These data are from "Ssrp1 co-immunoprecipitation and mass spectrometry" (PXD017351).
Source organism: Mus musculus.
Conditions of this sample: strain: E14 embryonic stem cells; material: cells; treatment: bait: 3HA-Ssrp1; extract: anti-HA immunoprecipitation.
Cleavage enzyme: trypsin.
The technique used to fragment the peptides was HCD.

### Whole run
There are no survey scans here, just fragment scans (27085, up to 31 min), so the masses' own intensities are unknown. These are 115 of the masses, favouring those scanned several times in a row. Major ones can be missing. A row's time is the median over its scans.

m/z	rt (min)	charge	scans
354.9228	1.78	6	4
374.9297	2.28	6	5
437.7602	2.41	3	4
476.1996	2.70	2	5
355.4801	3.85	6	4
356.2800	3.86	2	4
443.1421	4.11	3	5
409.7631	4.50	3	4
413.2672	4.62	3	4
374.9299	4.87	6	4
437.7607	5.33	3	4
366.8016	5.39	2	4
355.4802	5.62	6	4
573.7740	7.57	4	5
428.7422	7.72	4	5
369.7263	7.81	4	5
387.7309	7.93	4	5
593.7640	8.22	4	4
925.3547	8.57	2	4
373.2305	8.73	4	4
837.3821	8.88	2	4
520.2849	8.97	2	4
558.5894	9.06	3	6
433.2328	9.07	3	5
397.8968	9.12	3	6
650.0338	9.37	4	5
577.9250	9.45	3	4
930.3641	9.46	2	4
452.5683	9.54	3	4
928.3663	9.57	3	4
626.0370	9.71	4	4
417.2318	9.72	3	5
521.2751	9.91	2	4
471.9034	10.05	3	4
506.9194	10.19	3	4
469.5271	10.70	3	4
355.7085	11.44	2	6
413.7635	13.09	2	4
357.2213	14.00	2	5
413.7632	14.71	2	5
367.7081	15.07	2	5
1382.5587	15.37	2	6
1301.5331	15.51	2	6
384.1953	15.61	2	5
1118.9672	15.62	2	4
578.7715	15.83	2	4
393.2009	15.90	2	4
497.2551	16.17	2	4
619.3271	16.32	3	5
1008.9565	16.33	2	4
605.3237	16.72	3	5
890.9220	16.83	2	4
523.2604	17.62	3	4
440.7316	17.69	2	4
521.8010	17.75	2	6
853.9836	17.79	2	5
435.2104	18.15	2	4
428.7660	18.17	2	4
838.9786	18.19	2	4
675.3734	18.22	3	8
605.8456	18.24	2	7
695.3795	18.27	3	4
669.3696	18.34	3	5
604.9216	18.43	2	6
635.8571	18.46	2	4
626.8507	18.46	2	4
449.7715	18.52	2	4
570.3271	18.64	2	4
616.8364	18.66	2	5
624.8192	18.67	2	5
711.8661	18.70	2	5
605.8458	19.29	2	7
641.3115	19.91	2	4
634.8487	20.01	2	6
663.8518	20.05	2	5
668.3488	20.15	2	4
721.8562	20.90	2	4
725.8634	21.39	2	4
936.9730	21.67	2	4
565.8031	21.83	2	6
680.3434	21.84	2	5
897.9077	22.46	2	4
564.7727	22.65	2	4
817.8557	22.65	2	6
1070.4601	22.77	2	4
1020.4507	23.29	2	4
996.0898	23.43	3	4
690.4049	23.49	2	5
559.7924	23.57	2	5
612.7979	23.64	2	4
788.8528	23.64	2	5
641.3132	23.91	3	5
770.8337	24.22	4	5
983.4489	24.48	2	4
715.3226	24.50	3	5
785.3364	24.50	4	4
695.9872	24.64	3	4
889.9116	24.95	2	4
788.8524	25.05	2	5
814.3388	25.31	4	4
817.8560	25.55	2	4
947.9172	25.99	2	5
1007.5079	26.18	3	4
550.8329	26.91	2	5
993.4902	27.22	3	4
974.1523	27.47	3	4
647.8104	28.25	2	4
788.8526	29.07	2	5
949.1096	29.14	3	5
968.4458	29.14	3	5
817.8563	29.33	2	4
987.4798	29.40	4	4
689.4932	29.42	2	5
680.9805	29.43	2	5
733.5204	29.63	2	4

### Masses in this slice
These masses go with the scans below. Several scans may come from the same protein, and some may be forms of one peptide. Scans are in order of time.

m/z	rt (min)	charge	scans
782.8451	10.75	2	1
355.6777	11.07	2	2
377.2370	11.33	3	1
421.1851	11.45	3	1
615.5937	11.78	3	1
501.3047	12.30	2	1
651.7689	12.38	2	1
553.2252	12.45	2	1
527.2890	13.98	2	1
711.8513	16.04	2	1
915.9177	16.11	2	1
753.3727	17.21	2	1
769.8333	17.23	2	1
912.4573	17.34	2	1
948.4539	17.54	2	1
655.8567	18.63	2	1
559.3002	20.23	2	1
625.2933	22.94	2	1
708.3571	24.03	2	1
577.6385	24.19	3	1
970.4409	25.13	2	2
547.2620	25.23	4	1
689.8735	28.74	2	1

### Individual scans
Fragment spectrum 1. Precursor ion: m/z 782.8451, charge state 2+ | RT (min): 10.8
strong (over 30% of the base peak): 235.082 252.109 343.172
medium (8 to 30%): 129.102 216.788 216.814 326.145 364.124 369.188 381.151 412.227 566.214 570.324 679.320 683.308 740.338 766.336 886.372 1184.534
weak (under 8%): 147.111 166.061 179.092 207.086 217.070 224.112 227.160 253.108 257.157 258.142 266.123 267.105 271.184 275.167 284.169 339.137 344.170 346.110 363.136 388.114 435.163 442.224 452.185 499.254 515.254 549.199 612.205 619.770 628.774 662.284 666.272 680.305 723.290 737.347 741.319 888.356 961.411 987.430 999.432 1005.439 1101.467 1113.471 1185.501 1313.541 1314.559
Likeliest peptide: NHEANLPC[+58.0055]ESHQK
Certainty: highly likely
Protein: Zinc finger and SCAN domain containing protein 4C (Zscan4c, Q80VJ6) (or a close relative)
Assigned peaks:
147.111: y1
275.167: y2
412.227: y3
499.254: y4
886.372: y7
999.432: y8
1113.471: y9
1184.534: y10
252.109: b2
381.151: b3
452.185: b4
679.320: b6
129.102: y1-H2O
257.157: y2-H2O
258.142: y2-NH3
235.082: b2-NH3
363.136: b3-H2O
364.124: b3-NH3
435.163: b4-NH3
549.199: b5-NH3
662.284: b6-NH3
224.112: a2
388.114: int PC[+58.0055]E
612.205: int PC[+58.0055]ESH

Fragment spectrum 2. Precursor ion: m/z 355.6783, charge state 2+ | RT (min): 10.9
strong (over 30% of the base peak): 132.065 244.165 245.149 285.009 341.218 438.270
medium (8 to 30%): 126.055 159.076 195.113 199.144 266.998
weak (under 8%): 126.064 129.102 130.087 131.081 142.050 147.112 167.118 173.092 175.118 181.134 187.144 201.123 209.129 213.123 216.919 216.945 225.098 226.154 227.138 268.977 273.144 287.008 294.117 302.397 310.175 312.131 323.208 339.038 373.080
Likeliest peptide: unidentified

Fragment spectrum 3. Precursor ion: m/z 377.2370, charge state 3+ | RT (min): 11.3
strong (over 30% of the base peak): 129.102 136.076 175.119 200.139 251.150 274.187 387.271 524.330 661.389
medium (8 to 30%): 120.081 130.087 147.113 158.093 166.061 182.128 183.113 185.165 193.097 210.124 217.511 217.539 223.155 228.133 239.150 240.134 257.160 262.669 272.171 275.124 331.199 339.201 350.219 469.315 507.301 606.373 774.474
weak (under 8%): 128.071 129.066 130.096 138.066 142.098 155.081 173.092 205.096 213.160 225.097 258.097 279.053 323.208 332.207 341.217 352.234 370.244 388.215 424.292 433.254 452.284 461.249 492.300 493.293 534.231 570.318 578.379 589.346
Likeliest peptide: KQVIHHLVR
Certainty: almost certain
Protein: Protein timeless homolog (Timeless, Q9R1X4)
Assigned peaks:
175.119: y1
274.187: y2
387.271: y3
524.330: y4
262.669: y4++
661.389: y5
331.199: y5++
774.474: y6
257.160: b2
469.315: b4
606.373: b5
158.093: y1-NH3
370.244: y3-NH3
507.301: y4-NH3
239.150: b2-H2O
240.134: b2-NH3
120.081: b2-H2O++
339.201: b3-NH3
452.284: b4-NH3
589.346: b5-NH3
578.379: a5
185.165: int VI-CO
200.139: int QV-CO
213.160: int VI
223.155: int IH-CO
228.133: int QV
251.150: int IH
275.124: int HH
341.217: int QVI
350.219: int VIH

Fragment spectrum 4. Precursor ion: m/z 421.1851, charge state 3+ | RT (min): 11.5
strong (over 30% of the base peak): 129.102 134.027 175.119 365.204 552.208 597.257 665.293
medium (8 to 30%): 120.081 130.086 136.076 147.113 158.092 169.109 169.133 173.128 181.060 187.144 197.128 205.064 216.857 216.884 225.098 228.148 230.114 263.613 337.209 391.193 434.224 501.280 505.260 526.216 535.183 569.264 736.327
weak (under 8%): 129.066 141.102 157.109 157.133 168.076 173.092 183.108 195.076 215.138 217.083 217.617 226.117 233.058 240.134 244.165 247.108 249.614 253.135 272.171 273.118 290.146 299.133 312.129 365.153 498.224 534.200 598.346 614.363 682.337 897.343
Likeliest peptide: RAHC[+58.0055]AIC[+58.0055]TDR
Certainty: highly likely
Protein: Protein kinase C iota type (Prkci, Q62074)
Assigned peaks:
175.119: y1
290.146: y2
391.193: y3
552.208: y4
665.293: y5
736.327: y6
897.343: y7
228.148: b2
365.204: b3
183.108: b3++
526.216: b4
263.613: b4++
597.257: b5
299.133: b5++
157.109: y1-H2O
158.092: y1-NH3
273.118: y2-NH3
534.200: y4-H2O
535.183: y4-NH3
337.209: a3
498.224: a4
569.264: a5
205.064: int C[+58.0055]A-CO
217.083: int TD
233.058: int C[+58.0055]A

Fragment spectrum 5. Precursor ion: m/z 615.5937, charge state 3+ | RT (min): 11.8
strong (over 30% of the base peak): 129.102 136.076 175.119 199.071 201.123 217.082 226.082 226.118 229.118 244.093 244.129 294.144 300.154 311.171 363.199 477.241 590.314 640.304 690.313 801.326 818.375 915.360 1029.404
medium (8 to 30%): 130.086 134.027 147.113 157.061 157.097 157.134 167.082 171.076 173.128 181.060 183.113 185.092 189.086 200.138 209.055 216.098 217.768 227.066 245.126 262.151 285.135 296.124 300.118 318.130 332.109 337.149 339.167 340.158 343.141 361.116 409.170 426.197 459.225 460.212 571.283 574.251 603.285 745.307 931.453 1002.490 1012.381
Likeliest peptide: ENISEDKNNC[+58.0055]YNTSR
Certainty: highly likely
Protein: Zinc finger and SCAN domain containing protein 4C (Zscan4c, Q80VJ6) (or a close relative)
Assigned peaks:
175.119: y1
262.151: y2
363.199: y3
477.241: y4
640.304: y5
801.326: y6
915.360: y7
1029.404: y8
244.093: b2
245.126: y2-NH3
460.212: y4-NH3
1012.381: y8-NH3
226.082: b2-H2O
227.066: b2-NH3
339.167: b3-H2O
426.197: b4-H2O
216.098: a2
332.109: int SED
136.076: imm(Y)
Apparently also in the isolation window: VEALQSGGGQER (2+, m/z 615.81): b2 229.118, b3 300.154, y6 603.285, y7 690.313, y8 818.375, y9 931.453, y10 1002.490

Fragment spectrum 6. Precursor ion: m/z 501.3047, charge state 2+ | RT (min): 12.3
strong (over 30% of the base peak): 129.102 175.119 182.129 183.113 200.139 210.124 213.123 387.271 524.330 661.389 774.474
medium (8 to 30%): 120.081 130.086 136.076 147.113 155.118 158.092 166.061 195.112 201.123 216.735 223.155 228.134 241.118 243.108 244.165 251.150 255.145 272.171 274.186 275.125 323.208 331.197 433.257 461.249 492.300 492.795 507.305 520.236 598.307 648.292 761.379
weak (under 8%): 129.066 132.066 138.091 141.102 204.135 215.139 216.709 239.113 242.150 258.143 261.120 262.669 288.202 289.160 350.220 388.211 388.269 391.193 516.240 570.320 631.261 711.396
Compared with scan 3, this peptide measures about 128.09 Da lighter. Recurring here: scan 3's y1, y2, y3, y4, y4++, y5, y5++ and y6.
Likeliest peptide: QVIHHLVR
Certainty: almost certain
Protein: Protein timeless homolog (Timeless, Q9R1X4)
Assigned peaks:
175.119: y1
274.186: y2
387.271: y3
524.330: y4
262.669: y4++
661.389: y5
331.197: y5++
774.474: y6
228.134: b2
158.092: y1-NH3
507.305: y4-NH3
210.124: b2-H2O
323.208: b3-H2O
461.249: b4-NH3
598.307: b5-NH3
711.396: b6-NH3
200.139: a2
492.300: p-H2O++
492.795: p-NH3++
223.155: int IH-CO
251.150: int IH
275.125: int HH
350.220: int VIH
388.211: int IHH

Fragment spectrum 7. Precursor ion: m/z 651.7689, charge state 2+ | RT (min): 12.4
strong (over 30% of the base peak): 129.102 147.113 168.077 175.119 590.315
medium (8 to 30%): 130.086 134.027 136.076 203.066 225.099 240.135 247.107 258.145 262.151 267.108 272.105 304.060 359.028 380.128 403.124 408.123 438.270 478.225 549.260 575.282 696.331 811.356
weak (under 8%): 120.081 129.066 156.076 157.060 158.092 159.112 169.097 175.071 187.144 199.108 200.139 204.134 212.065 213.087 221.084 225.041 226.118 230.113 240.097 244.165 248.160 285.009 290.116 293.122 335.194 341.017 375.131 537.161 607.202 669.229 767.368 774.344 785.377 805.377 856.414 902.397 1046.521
Likeliest peptide: SDC[+58.0055]KDFASESR
Certainty: highly likely
Protein: Heat shock protein 75 kDa, mitochondrial (Trap1, Q9CQN1)
Assigned peaks:
175.119: y1
262.151: y2
478.225: y4
549.260: y5
696.331: y6
811.356: y7
203.066: b2
607.202: b5
158.092: y1-NH3
175.071: a2
120.081: imm(F)

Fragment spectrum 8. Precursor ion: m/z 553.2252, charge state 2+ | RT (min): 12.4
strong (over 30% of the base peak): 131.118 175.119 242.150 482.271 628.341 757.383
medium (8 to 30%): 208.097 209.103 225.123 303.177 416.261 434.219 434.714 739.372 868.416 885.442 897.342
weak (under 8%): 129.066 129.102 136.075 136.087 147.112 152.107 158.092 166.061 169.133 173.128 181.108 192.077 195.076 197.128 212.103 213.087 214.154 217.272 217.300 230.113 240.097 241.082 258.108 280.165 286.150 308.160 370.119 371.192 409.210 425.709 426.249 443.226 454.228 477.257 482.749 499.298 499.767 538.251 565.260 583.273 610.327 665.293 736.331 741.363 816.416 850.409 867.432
Relative to scan 4, the neutral mass is about 156.10 Da lighter. Recurring here: scan 4's y1, y5, y6 and y7. Moved by the same mass: that scan's b3 to 209.103 (b2 here), b4 to 370.119 (b3 here).
Likeliest peptide: AHC[+58.0055]AIC[+58.0055]TDR
Certainty: highly likely
Protein: Protein kinase C iota type (Prkci, Q62074)
Assigned peaks:
175.119: y1
665.293: y5
736.331: y6
897.342: y7
209.103: b2
370.119: b3
158.092: y1-NH3
181.108: a2

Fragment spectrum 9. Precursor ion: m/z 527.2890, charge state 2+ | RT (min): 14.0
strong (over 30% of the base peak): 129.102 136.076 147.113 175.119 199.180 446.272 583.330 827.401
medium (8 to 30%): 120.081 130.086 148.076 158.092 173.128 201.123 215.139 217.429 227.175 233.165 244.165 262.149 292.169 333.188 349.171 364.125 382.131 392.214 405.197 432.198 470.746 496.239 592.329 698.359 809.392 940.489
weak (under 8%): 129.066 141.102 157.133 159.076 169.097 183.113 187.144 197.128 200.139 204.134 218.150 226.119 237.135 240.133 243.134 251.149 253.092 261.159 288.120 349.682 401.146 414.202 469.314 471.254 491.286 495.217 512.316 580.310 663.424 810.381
Likeliest peptide: IIEDHLASR
Certainty: almost certain
Protein: Histone PARylation factor 1 (Hpf1, Q8CFE2)
Assigned peaks:
175.119: y1
262.149: y2
333.188: y3
446.272: y4
583.330: y5
292.169: y5++
698.359: y6
349.682: y6++
827.401: y7
414.202: y7++
940.489: y8
470.746: y8++
227.175: b2
158.092: y1-NH3
809.392: y7-H2O
405.197: y7-H2O++
199.180: a2
159.076: int AS
215.139: int IE-CO
243.134: int IE
251.149: int HL
253.092: int DH
495.217: int IEDH

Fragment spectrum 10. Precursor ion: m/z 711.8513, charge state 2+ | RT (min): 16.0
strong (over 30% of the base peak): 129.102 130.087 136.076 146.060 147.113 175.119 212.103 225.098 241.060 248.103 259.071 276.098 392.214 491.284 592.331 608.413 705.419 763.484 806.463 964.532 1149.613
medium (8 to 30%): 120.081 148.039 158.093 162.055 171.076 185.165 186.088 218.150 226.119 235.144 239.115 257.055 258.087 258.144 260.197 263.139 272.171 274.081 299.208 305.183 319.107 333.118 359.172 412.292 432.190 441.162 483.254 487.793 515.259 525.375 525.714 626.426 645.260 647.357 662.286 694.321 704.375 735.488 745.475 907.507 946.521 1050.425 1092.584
Likeliest peptide: SHSNHGEVSDLLK
Certainty: highly likely
Protein: m7GpppN-mRNA hydrolase (Dcp2, Q9CYC6)
Assigned peaks:
147.113: y1
260.197: y2
225.098: b2
1050.425: b10
525.714: b10++
129.102: y1-H2O
130.087: y1-NH3

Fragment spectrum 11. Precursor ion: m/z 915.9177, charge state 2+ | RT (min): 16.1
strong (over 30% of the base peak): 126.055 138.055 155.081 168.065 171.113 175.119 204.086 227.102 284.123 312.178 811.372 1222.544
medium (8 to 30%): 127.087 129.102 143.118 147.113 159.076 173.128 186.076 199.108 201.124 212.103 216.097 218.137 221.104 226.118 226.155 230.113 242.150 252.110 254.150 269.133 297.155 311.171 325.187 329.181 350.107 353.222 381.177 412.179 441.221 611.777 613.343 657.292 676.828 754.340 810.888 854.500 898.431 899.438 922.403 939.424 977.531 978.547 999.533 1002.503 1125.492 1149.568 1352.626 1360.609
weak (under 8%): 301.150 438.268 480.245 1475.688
Likeliest peptide: EPEPGVPGEQGPSEEHR
Certainty: almost certain
Protein: Protein timeless homolog (Timeless, Q9R1X4)
Assigned peaks:
175.119: y1
312.178: y2
441.221: y3
657.292: y5
754.340: y6
811.372: y7
939.424: y8
1125.492: y10
1222.544: y11
611.777: y11++
1475.688: y14
227.102: b2
922.403: y8-NH3
199.108: a2
254.150: int PGV
284.123: int EPG
311.171: int GVPG
381.177: int PEPG
480.245: int PEPGV

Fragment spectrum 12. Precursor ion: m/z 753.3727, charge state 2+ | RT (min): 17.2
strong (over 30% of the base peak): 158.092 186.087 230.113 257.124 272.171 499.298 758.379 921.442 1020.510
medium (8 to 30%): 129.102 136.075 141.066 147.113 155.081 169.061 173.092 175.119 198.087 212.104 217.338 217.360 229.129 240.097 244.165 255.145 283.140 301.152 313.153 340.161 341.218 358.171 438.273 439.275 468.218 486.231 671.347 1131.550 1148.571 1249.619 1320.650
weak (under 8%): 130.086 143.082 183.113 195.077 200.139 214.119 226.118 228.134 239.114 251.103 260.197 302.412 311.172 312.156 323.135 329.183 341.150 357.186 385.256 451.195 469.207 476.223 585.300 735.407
Likeliest peptide: NAATQVYSGDNIPR
Certainty: almost certain
Protein: Zinc finger and SCAN domain containing protein 4C (Zscan4c, Q80VJ6) (or a close relative)
Assigned peaks:
175.119: y1
272.171: y2
385.256: y3
499.298: y4
671.347: y6
758.379: y7
921.442: y8
1020.510: y9
1148.571: y10
1249.619: y11
1320.650: y12
186.087: b2
257.124: b3
358.171: b4
486.231: b5
585.300: b6
255.145: y2-NH3
1131.550: y10-NH3
169.061: b2-NH3
239.114: b3-H2O
240.097: b3-NH3
340.161: b4-H2O
468.218: b5-H2O
469.207: b5-NH3
158.092: a2
229.129: a3
143.082: int AA
155.081: int AT-H2O
173.092: int AT
200.139: int QV-CO
212.104: int TQ-H2O
228.134: int QV
230.113: int TQ
251.103: int YS
283.140: int ATQ-H2O
301.152: int ATQ
311.172: int TQV-H2O
329.183: int TQV
136.075: imm(Y)

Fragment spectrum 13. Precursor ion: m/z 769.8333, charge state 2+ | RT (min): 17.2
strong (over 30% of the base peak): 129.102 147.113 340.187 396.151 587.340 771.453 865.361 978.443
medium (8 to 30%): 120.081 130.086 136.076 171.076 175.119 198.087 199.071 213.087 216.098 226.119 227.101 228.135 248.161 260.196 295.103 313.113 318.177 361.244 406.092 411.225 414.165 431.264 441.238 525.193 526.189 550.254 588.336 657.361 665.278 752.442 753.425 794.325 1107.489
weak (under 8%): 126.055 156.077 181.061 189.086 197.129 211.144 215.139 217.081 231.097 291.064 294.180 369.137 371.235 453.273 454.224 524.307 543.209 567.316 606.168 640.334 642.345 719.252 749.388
Likeliest peptide: ESNTELAEDC[+58.0055]EIK
Certainty: highly likely
Protein: Kininogen-1 (Kng1, O08677)
Assigned peaks:
147.113: y1
260.196: y2
550.254: y4
665.278: y5
794.325: y6
865.361: y7
978.443: y8
1107.489: y9
217.081: b2
129.102: y1-H2O
130.086: y1-NH3
199.071: b2-H2O
313.113: b3-H2O
414.165: b4-H2O
543.209: b5-H2O
189.086: a2
406.092: int EDC[+58.0055]

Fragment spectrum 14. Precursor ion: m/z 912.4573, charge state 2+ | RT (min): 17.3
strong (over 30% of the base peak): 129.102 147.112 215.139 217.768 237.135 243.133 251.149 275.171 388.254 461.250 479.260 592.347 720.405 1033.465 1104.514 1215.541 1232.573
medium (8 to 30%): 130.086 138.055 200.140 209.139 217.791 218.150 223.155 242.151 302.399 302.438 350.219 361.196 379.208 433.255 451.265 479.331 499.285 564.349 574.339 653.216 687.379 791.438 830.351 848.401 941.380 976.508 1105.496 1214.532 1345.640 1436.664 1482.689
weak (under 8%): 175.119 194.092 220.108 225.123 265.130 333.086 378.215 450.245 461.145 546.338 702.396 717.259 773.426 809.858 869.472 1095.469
Likeliest peptide: EIVHIQAGQC[+58.0055]GNQIGAK
Certainty: about even
Close rivals: EIVHLQAGQC[+58.0055]GNQIGAK (about even)
Leucine and isoleucine cannot be told apart here.
Protein: Tubulin beta-5 chain (Tubb5, P99024) (or a close relative)
Assigned peaks for the first candidate:
147.112: y1
218.150: y2
275.171: y3
388.254: y4
687.379: y7
848.401: y8
1033.465: y10
1104.514: y11
1232.573: y12
1345.640: y13
1482.689: y14
243.133: b2
479.260: b4
592.347: b5
720.405: b6
791.438: b7
976.508: b9
1436.664: b13
129.102: y1-H2O
130.086: y1-NH3
200.140: y2-H2O
499.285: y5-NH3
1215.541: y12-NH3
225.123: b2-H2O
461.250: b4-H2O
574.339: b5-H2O
702.396: b6-H2O
773.426: b7-H2O
215.139: a2
451.265: a4
564.349: a5
209.139: int VH-CO
223.155: int HI-CO
237.135: int VH
242.151: int IQ
251.149: int HI
333.086: int C[+58.0055]GN
350.219: int IVH
379.208: int HIQ
450.245: int HIQA
461.145: int QC[+58.0055]GN

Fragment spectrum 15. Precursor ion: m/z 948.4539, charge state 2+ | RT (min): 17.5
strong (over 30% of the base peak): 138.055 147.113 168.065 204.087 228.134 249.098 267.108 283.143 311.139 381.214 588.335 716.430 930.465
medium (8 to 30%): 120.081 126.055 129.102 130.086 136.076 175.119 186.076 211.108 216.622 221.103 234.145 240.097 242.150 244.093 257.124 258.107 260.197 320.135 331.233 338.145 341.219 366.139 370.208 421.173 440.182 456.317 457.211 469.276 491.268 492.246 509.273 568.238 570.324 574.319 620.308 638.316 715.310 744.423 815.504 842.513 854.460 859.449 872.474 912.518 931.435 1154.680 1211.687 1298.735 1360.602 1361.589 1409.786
Likeliest peptide: EHASNEQQLDAVNEAIK
Certainty: highly likely
Protein: Structural maintenance of chromosomes protein 2 (Smc2, Q8CG48)
Assigned peaks:
147.113: y1
260.197: y2
331.233: y3
574.319: y5
744.423: y7
859.449: y8
267.108: b2
338.145: b3
129.102: y1-H2O
130.086: y1-NH3
249.098: b2-H2O
320.135: b3-H2O
568.238: b10-NH3++

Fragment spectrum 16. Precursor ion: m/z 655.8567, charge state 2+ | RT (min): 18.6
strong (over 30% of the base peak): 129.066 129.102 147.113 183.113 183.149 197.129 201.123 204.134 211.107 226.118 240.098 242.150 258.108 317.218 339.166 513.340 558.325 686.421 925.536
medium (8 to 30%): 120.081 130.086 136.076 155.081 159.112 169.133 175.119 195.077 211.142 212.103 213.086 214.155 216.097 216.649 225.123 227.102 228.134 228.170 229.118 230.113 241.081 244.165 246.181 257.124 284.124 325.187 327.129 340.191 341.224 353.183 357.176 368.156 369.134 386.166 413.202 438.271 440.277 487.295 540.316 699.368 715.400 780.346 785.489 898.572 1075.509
Likeliest peptide: QEQPISDPVLGK
Certainty: highly likely
Protein: a variant or close relative of Zinc finger and SCAN domain containing protein 4C (Zscan4c, Q80VJ6)
Assigned peaks:
147.113: y1
204.134: y2
317.218: y3
513.340: y5
715.400: y7
925.536: y9
258.108: b2
386.166: b3
129.102: y1-H2O
130.086: y1-NH3
240.098: b2-H2O
241.081: b2-NH3
368.156: b3-H2O
780.346: b7-H2O
230.113: a2
413.202: int PISD
Apparently also in the isolation window: EVQLQQSGAELVKPGASVK (3+, m/z 656.70): b2 229.118, y2 246.181, b3 357.176, y6 558.325, y7 686.421, y8 785.489, y9 898.572

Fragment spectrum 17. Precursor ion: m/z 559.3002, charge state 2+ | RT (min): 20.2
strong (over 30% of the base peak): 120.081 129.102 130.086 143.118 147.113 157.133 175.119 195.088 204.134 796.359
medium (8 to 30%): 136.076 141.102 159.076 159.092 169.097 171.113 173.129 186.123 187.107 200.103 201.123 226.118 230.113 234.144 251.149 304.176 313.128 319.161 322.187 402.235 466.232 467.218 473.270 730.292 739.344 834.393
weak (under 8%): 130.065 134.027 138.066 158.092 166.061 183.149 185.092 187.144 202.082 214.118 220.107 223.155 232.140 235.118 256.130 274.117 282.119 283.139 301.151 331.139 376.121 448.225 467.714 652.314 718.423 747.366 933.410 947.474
Likeliest peptide: AVLSC[+58.0055]IAPSAK
Certainty: highly likely
Protein: Non-SMC condensin I complex, subunit G (Ncapg, E9PWG6)
Assigned peaks:
147.113: y1
402.235: y4
473.270: y5
747.366: y7
834.393: y8
947.474: y9
171.113: b2
129.102: y1-H2O
130.086: y1-NH3
201.123: y2-NH3
143.118: a2
256.130: int APS

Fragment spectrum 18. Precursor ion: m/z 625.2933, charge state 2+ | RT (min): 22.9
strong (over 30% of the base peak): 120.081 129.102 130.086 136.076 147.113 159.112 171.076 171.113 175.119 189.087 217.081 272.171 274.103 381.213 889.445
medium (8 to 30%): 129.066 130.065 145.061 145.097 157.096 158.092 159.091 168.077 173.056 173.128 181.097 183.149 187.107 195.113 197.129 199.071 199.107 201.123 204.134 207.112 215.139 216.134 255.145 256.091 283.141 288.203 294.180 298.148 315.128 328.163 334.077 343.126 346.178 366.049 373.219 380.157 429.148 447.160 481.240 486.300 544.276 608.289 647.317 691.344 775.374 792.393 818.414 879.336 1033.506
Likeliest peptide: TDGSPTFYSFK
Certainty: almost certain
Protein: Kininogen-1 (Kng1, O08677)
Assigned peaks:
147.113: y1
294.180: y2
381.213: y3
544.276: y4
691.344: y5
346.178: y5++
792.393: y6
889.445: y7
1033.506: y9
217.081: b2
274.103: b3
129.102: y1-H2O
130.086: y1-NH3
199.071: b2-H2O
256.091: b3-H2O
343.126: b4-H2O
189.087: a2
120.081: imm(F)
136.076: imm(Y)

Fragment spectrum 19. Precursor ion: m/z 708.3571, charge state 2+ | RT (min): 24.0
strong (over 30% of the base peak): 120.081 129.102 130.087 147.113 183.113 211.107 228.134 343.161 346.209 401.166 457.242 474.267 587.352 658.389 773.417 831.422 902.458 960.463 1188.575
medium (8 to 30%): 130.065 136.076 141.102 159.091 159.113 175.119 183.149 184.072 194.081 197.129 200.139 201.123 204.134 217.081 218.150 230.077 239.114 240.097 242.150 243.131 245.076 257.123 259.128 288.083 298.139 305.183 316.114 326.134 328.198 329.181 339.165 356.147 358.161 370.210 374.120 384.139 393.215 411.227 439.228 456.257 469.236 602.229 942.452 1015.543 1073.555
Likeliest peptide: no confident match

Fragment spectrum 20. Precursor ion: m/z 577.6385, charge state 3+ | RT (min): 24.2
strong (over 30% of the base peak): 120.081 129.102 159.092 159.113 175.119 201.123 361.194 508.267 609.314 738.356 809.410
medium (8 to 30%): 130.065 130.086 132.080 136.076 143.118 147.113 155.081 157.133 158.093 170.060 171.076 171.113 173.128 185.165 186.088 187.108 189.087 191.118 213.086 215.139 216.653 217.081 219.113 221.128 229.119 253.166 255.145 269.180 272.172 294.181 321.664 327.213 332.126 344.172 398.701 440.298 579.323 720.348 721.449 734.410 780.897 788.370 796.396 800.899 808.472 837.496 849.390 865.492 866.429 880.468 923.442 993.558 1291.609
Likeliest peptide: LGIRPPSSGQETFWR
Certainty: almost certain
Protein: Protein timeless homolog (Timeless, Q9R1X4)
Assigned peaks:
175.119: y1
361.194: y2
508.267: y3
609.314: y4
738.356: y5
923.442: y7
1291.609: y11
780.897: y13++
809.410: y14++
171.113: b2
440.298: b4
269.180: b5++
808.472: b8
865.492: b9
993.558: b10
158.093: y1-NH3
344.172: y2-NH3
720.348: y5-H2O
849.390: y6-NH3
800.899: y14-NH3++
143.118: a2
837.496: a9
186.088: int GQ
327.213: int GIR
120.081: imm(F)
159.092: imm(W)

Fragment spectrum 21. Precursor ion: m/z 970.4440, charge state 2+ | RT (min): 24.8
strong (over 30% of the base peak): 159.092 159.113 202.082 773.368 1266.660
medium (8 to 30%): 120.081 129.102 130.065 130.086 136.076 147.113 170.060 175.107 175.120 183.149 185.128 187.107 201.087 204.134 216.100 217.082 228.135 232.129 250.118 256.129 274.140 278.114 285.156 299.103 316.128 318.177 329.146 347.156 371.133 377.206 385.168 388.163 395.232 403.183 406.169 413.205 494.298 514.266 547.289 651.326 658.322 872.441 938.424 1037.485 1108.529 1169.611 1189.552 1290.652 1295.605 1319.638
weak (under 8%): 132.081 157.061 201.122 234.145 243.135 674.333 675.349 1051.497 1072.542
Likeliest peptide: EALENC[+58.0055]IAVQDFDQASK via the M+1 peak
Certainty: more likely than not
Protein: Non-SMC condensin I complex, subunit G (Ncapg, E9PWG6), if the peptide is right
Assigned peaks:
147.113: y1
234.145: y2
938.424: y8
1037.485: y9
1108.529: y10
201.087: b2
129.102: y1-H2O
130.086: y1-NH3
120.081: imm(F)

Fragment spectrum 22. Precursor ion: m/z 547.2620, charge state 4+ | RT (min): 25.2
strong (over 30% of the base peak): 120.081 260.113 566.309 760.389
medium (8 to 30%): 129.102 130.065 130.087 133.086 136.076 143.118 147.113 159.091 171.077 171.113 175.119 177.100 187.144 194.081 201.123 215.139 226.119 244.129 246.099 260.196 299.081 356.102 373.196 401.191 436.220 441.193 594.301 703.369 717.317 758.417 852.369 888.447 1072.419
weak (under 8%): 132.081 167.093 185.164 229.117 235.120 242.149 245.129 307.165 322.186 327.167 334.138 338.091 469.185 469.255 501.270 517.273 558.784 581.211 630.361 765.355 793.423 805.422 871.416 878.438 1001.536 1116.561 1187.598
Likeliest peptide: LGC[+58.0055]HPQTGFADIQGHPFFR
Certainty: highly likely
Protein: Protein kinase C iota type (Prkci, Q62074)
Assigned peaks:
175.119: y1
322.186: y2
469.255: y3
566.309: y4
703.369: y5
760.389: y6
888.447: y7
1001.536: y8
501.270: y8++
1116.561: y9
558.784: y9++
1187.598: y10
594.301: y10++
171.113: b2
469.185: b4
852.369: b8
871.416: y7-NH3
143.118: a2
441.193: a4
201.123: int DI-CO
226.119: int PQ
229.117: int DI
235.120: int HP
242.149: int IQ
245.129: int PF
299.081: int C[+58.0055]H
327.167: int PQT
334.138: int FAD
356.102: int GC[+58.0055]H
120.081: imm(F)

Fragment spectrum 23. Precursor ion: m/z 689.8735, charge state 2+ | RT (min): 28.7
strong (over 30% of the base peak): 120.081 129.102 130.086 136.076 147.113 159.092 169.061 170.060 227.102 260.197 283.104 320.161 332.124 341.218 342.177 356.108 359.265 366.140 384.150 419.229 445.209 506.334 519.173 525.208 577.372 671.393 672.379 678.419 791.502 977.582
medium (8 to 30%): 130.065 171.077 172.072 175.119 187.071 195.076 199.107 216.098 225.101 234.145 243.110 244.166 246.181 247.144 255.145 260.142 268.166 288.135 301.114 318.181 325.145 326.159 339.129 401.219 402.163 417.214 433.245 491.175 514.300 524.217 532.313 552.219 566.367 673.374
Likeliest peptide: EGNTWLTAFVLK
Certainty: almost certain
Protein: Murinoglobulin-1 (Mug1, P28665) (or a close relative)
Assigned peaks:
147.113: y1
260.197: y2
359.265: y3
506.334: y4
577.372: y5
678.419: y6
791.502: y7
977.582: y8
187.071: b2
301.114: b3
402.163: b4
129.102: y1-H2O
130.086: y1-NH3
169.061: b2-H2O
283.104: b3-H2O
384.150: b4-H2O
172.072: int GN
216.098: int NT
247.144: int FV
260.142: int TW-CO
288.135: int TW
318.181: int AFV
320.161: int TAF
401.219: int TWL
419.229: int TAFV
433.245: int LTAF
120.081: imm(F)
159.092: imm(W)

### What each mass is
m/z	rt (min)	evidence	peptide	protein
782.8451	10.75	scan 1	NHEANLPC[+58.0055]ESHQK	Zscan4c (or a close relative)
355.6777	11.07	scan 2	unlabelled	-
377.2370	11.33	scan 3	KQVIHHLVR	Timeless
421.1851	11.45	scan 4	RAHC[+58.0055]AIC[+58.0055]TDR	Prkci
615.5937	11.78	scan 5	ENISEDKNNC[+58.0055]YNTSR	Zscan4c (or a close relative)
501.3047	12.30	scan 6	QVIHHLVR	Timeless
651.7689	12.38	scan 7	SDC[+58.0055]KDFASESR	Trap1
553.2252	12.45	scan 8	AHC[+58.0055]AIC[+58.0055]TDR	Prkci
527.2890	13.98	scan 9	IIEDHLASR	Hpf1
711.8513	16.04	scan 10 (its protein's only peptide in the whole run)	SHSNHGEVSDLLK	Dcp2 (rests on one peptide)
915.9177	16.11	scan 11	EPEPGVPGEQGPSEEHR	Timeless
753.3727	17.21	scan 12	NAATQVYSGDNIPR	Zscan4c (or a close relative)
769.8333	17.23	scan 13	ESNTELAEDC[+58.0055]EIK	Kng1
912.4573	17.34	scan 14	EIVHIQAGQC[+58.0055]GNQIGAK (I or L uncertain)	Tubb5 (or a close relative)
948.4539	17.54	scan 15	EHASNEQQLDAVNEAIK	Smc2
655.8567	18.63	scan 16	QEQPISDPVLGK	a variant or close relative of Zscan4c
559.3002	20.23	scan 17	AVLSC[+58.0055]IAPSAK	Ncapg
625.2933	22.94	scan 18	TDGSPTFYSFK	Kng1
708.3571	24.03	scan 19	unlabelled	-
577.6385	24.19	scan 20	LGIRPPSSGQETFWR	Timeless
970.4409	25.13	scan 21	EALENC[+58.0055]IAVQDFDQASK via the M+1 peak (uncertain)	Ncapg, if the peptide is right
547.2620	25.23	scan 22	LGC[+58.0055]HPQTGFADIQGHPFFR	Prkci
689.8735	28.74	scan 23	EGNTWLTAFVLK	Mug1 (or a close relative)

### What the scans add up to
- Scans 1, 5, 12 and 16: 4 peptides of Zinc finger and SCAN domain containing protein 4C (Zscan4c, Q80VJ6) or of its close relatives.
- Scans 3, 6, 11 and 20: 4 peptides of Protein timeless homolog (Timeless, Q9R1X4). These scans cover residues 855-863, 1064-1078 and 1107-1123 of its 1197 residues.
- Scans 4, 8 and 22: 3 peptides of Protein kinase C iota type (Prkci, Q62074). These scans cover residues 151-160 and 504-522 of its 595 residues.
- Scans 13 and 18: 2 peptides of Kininogen-1 (Kng1, O08677). These scans cover residues 65-75 and 330-342 of its 661 residues.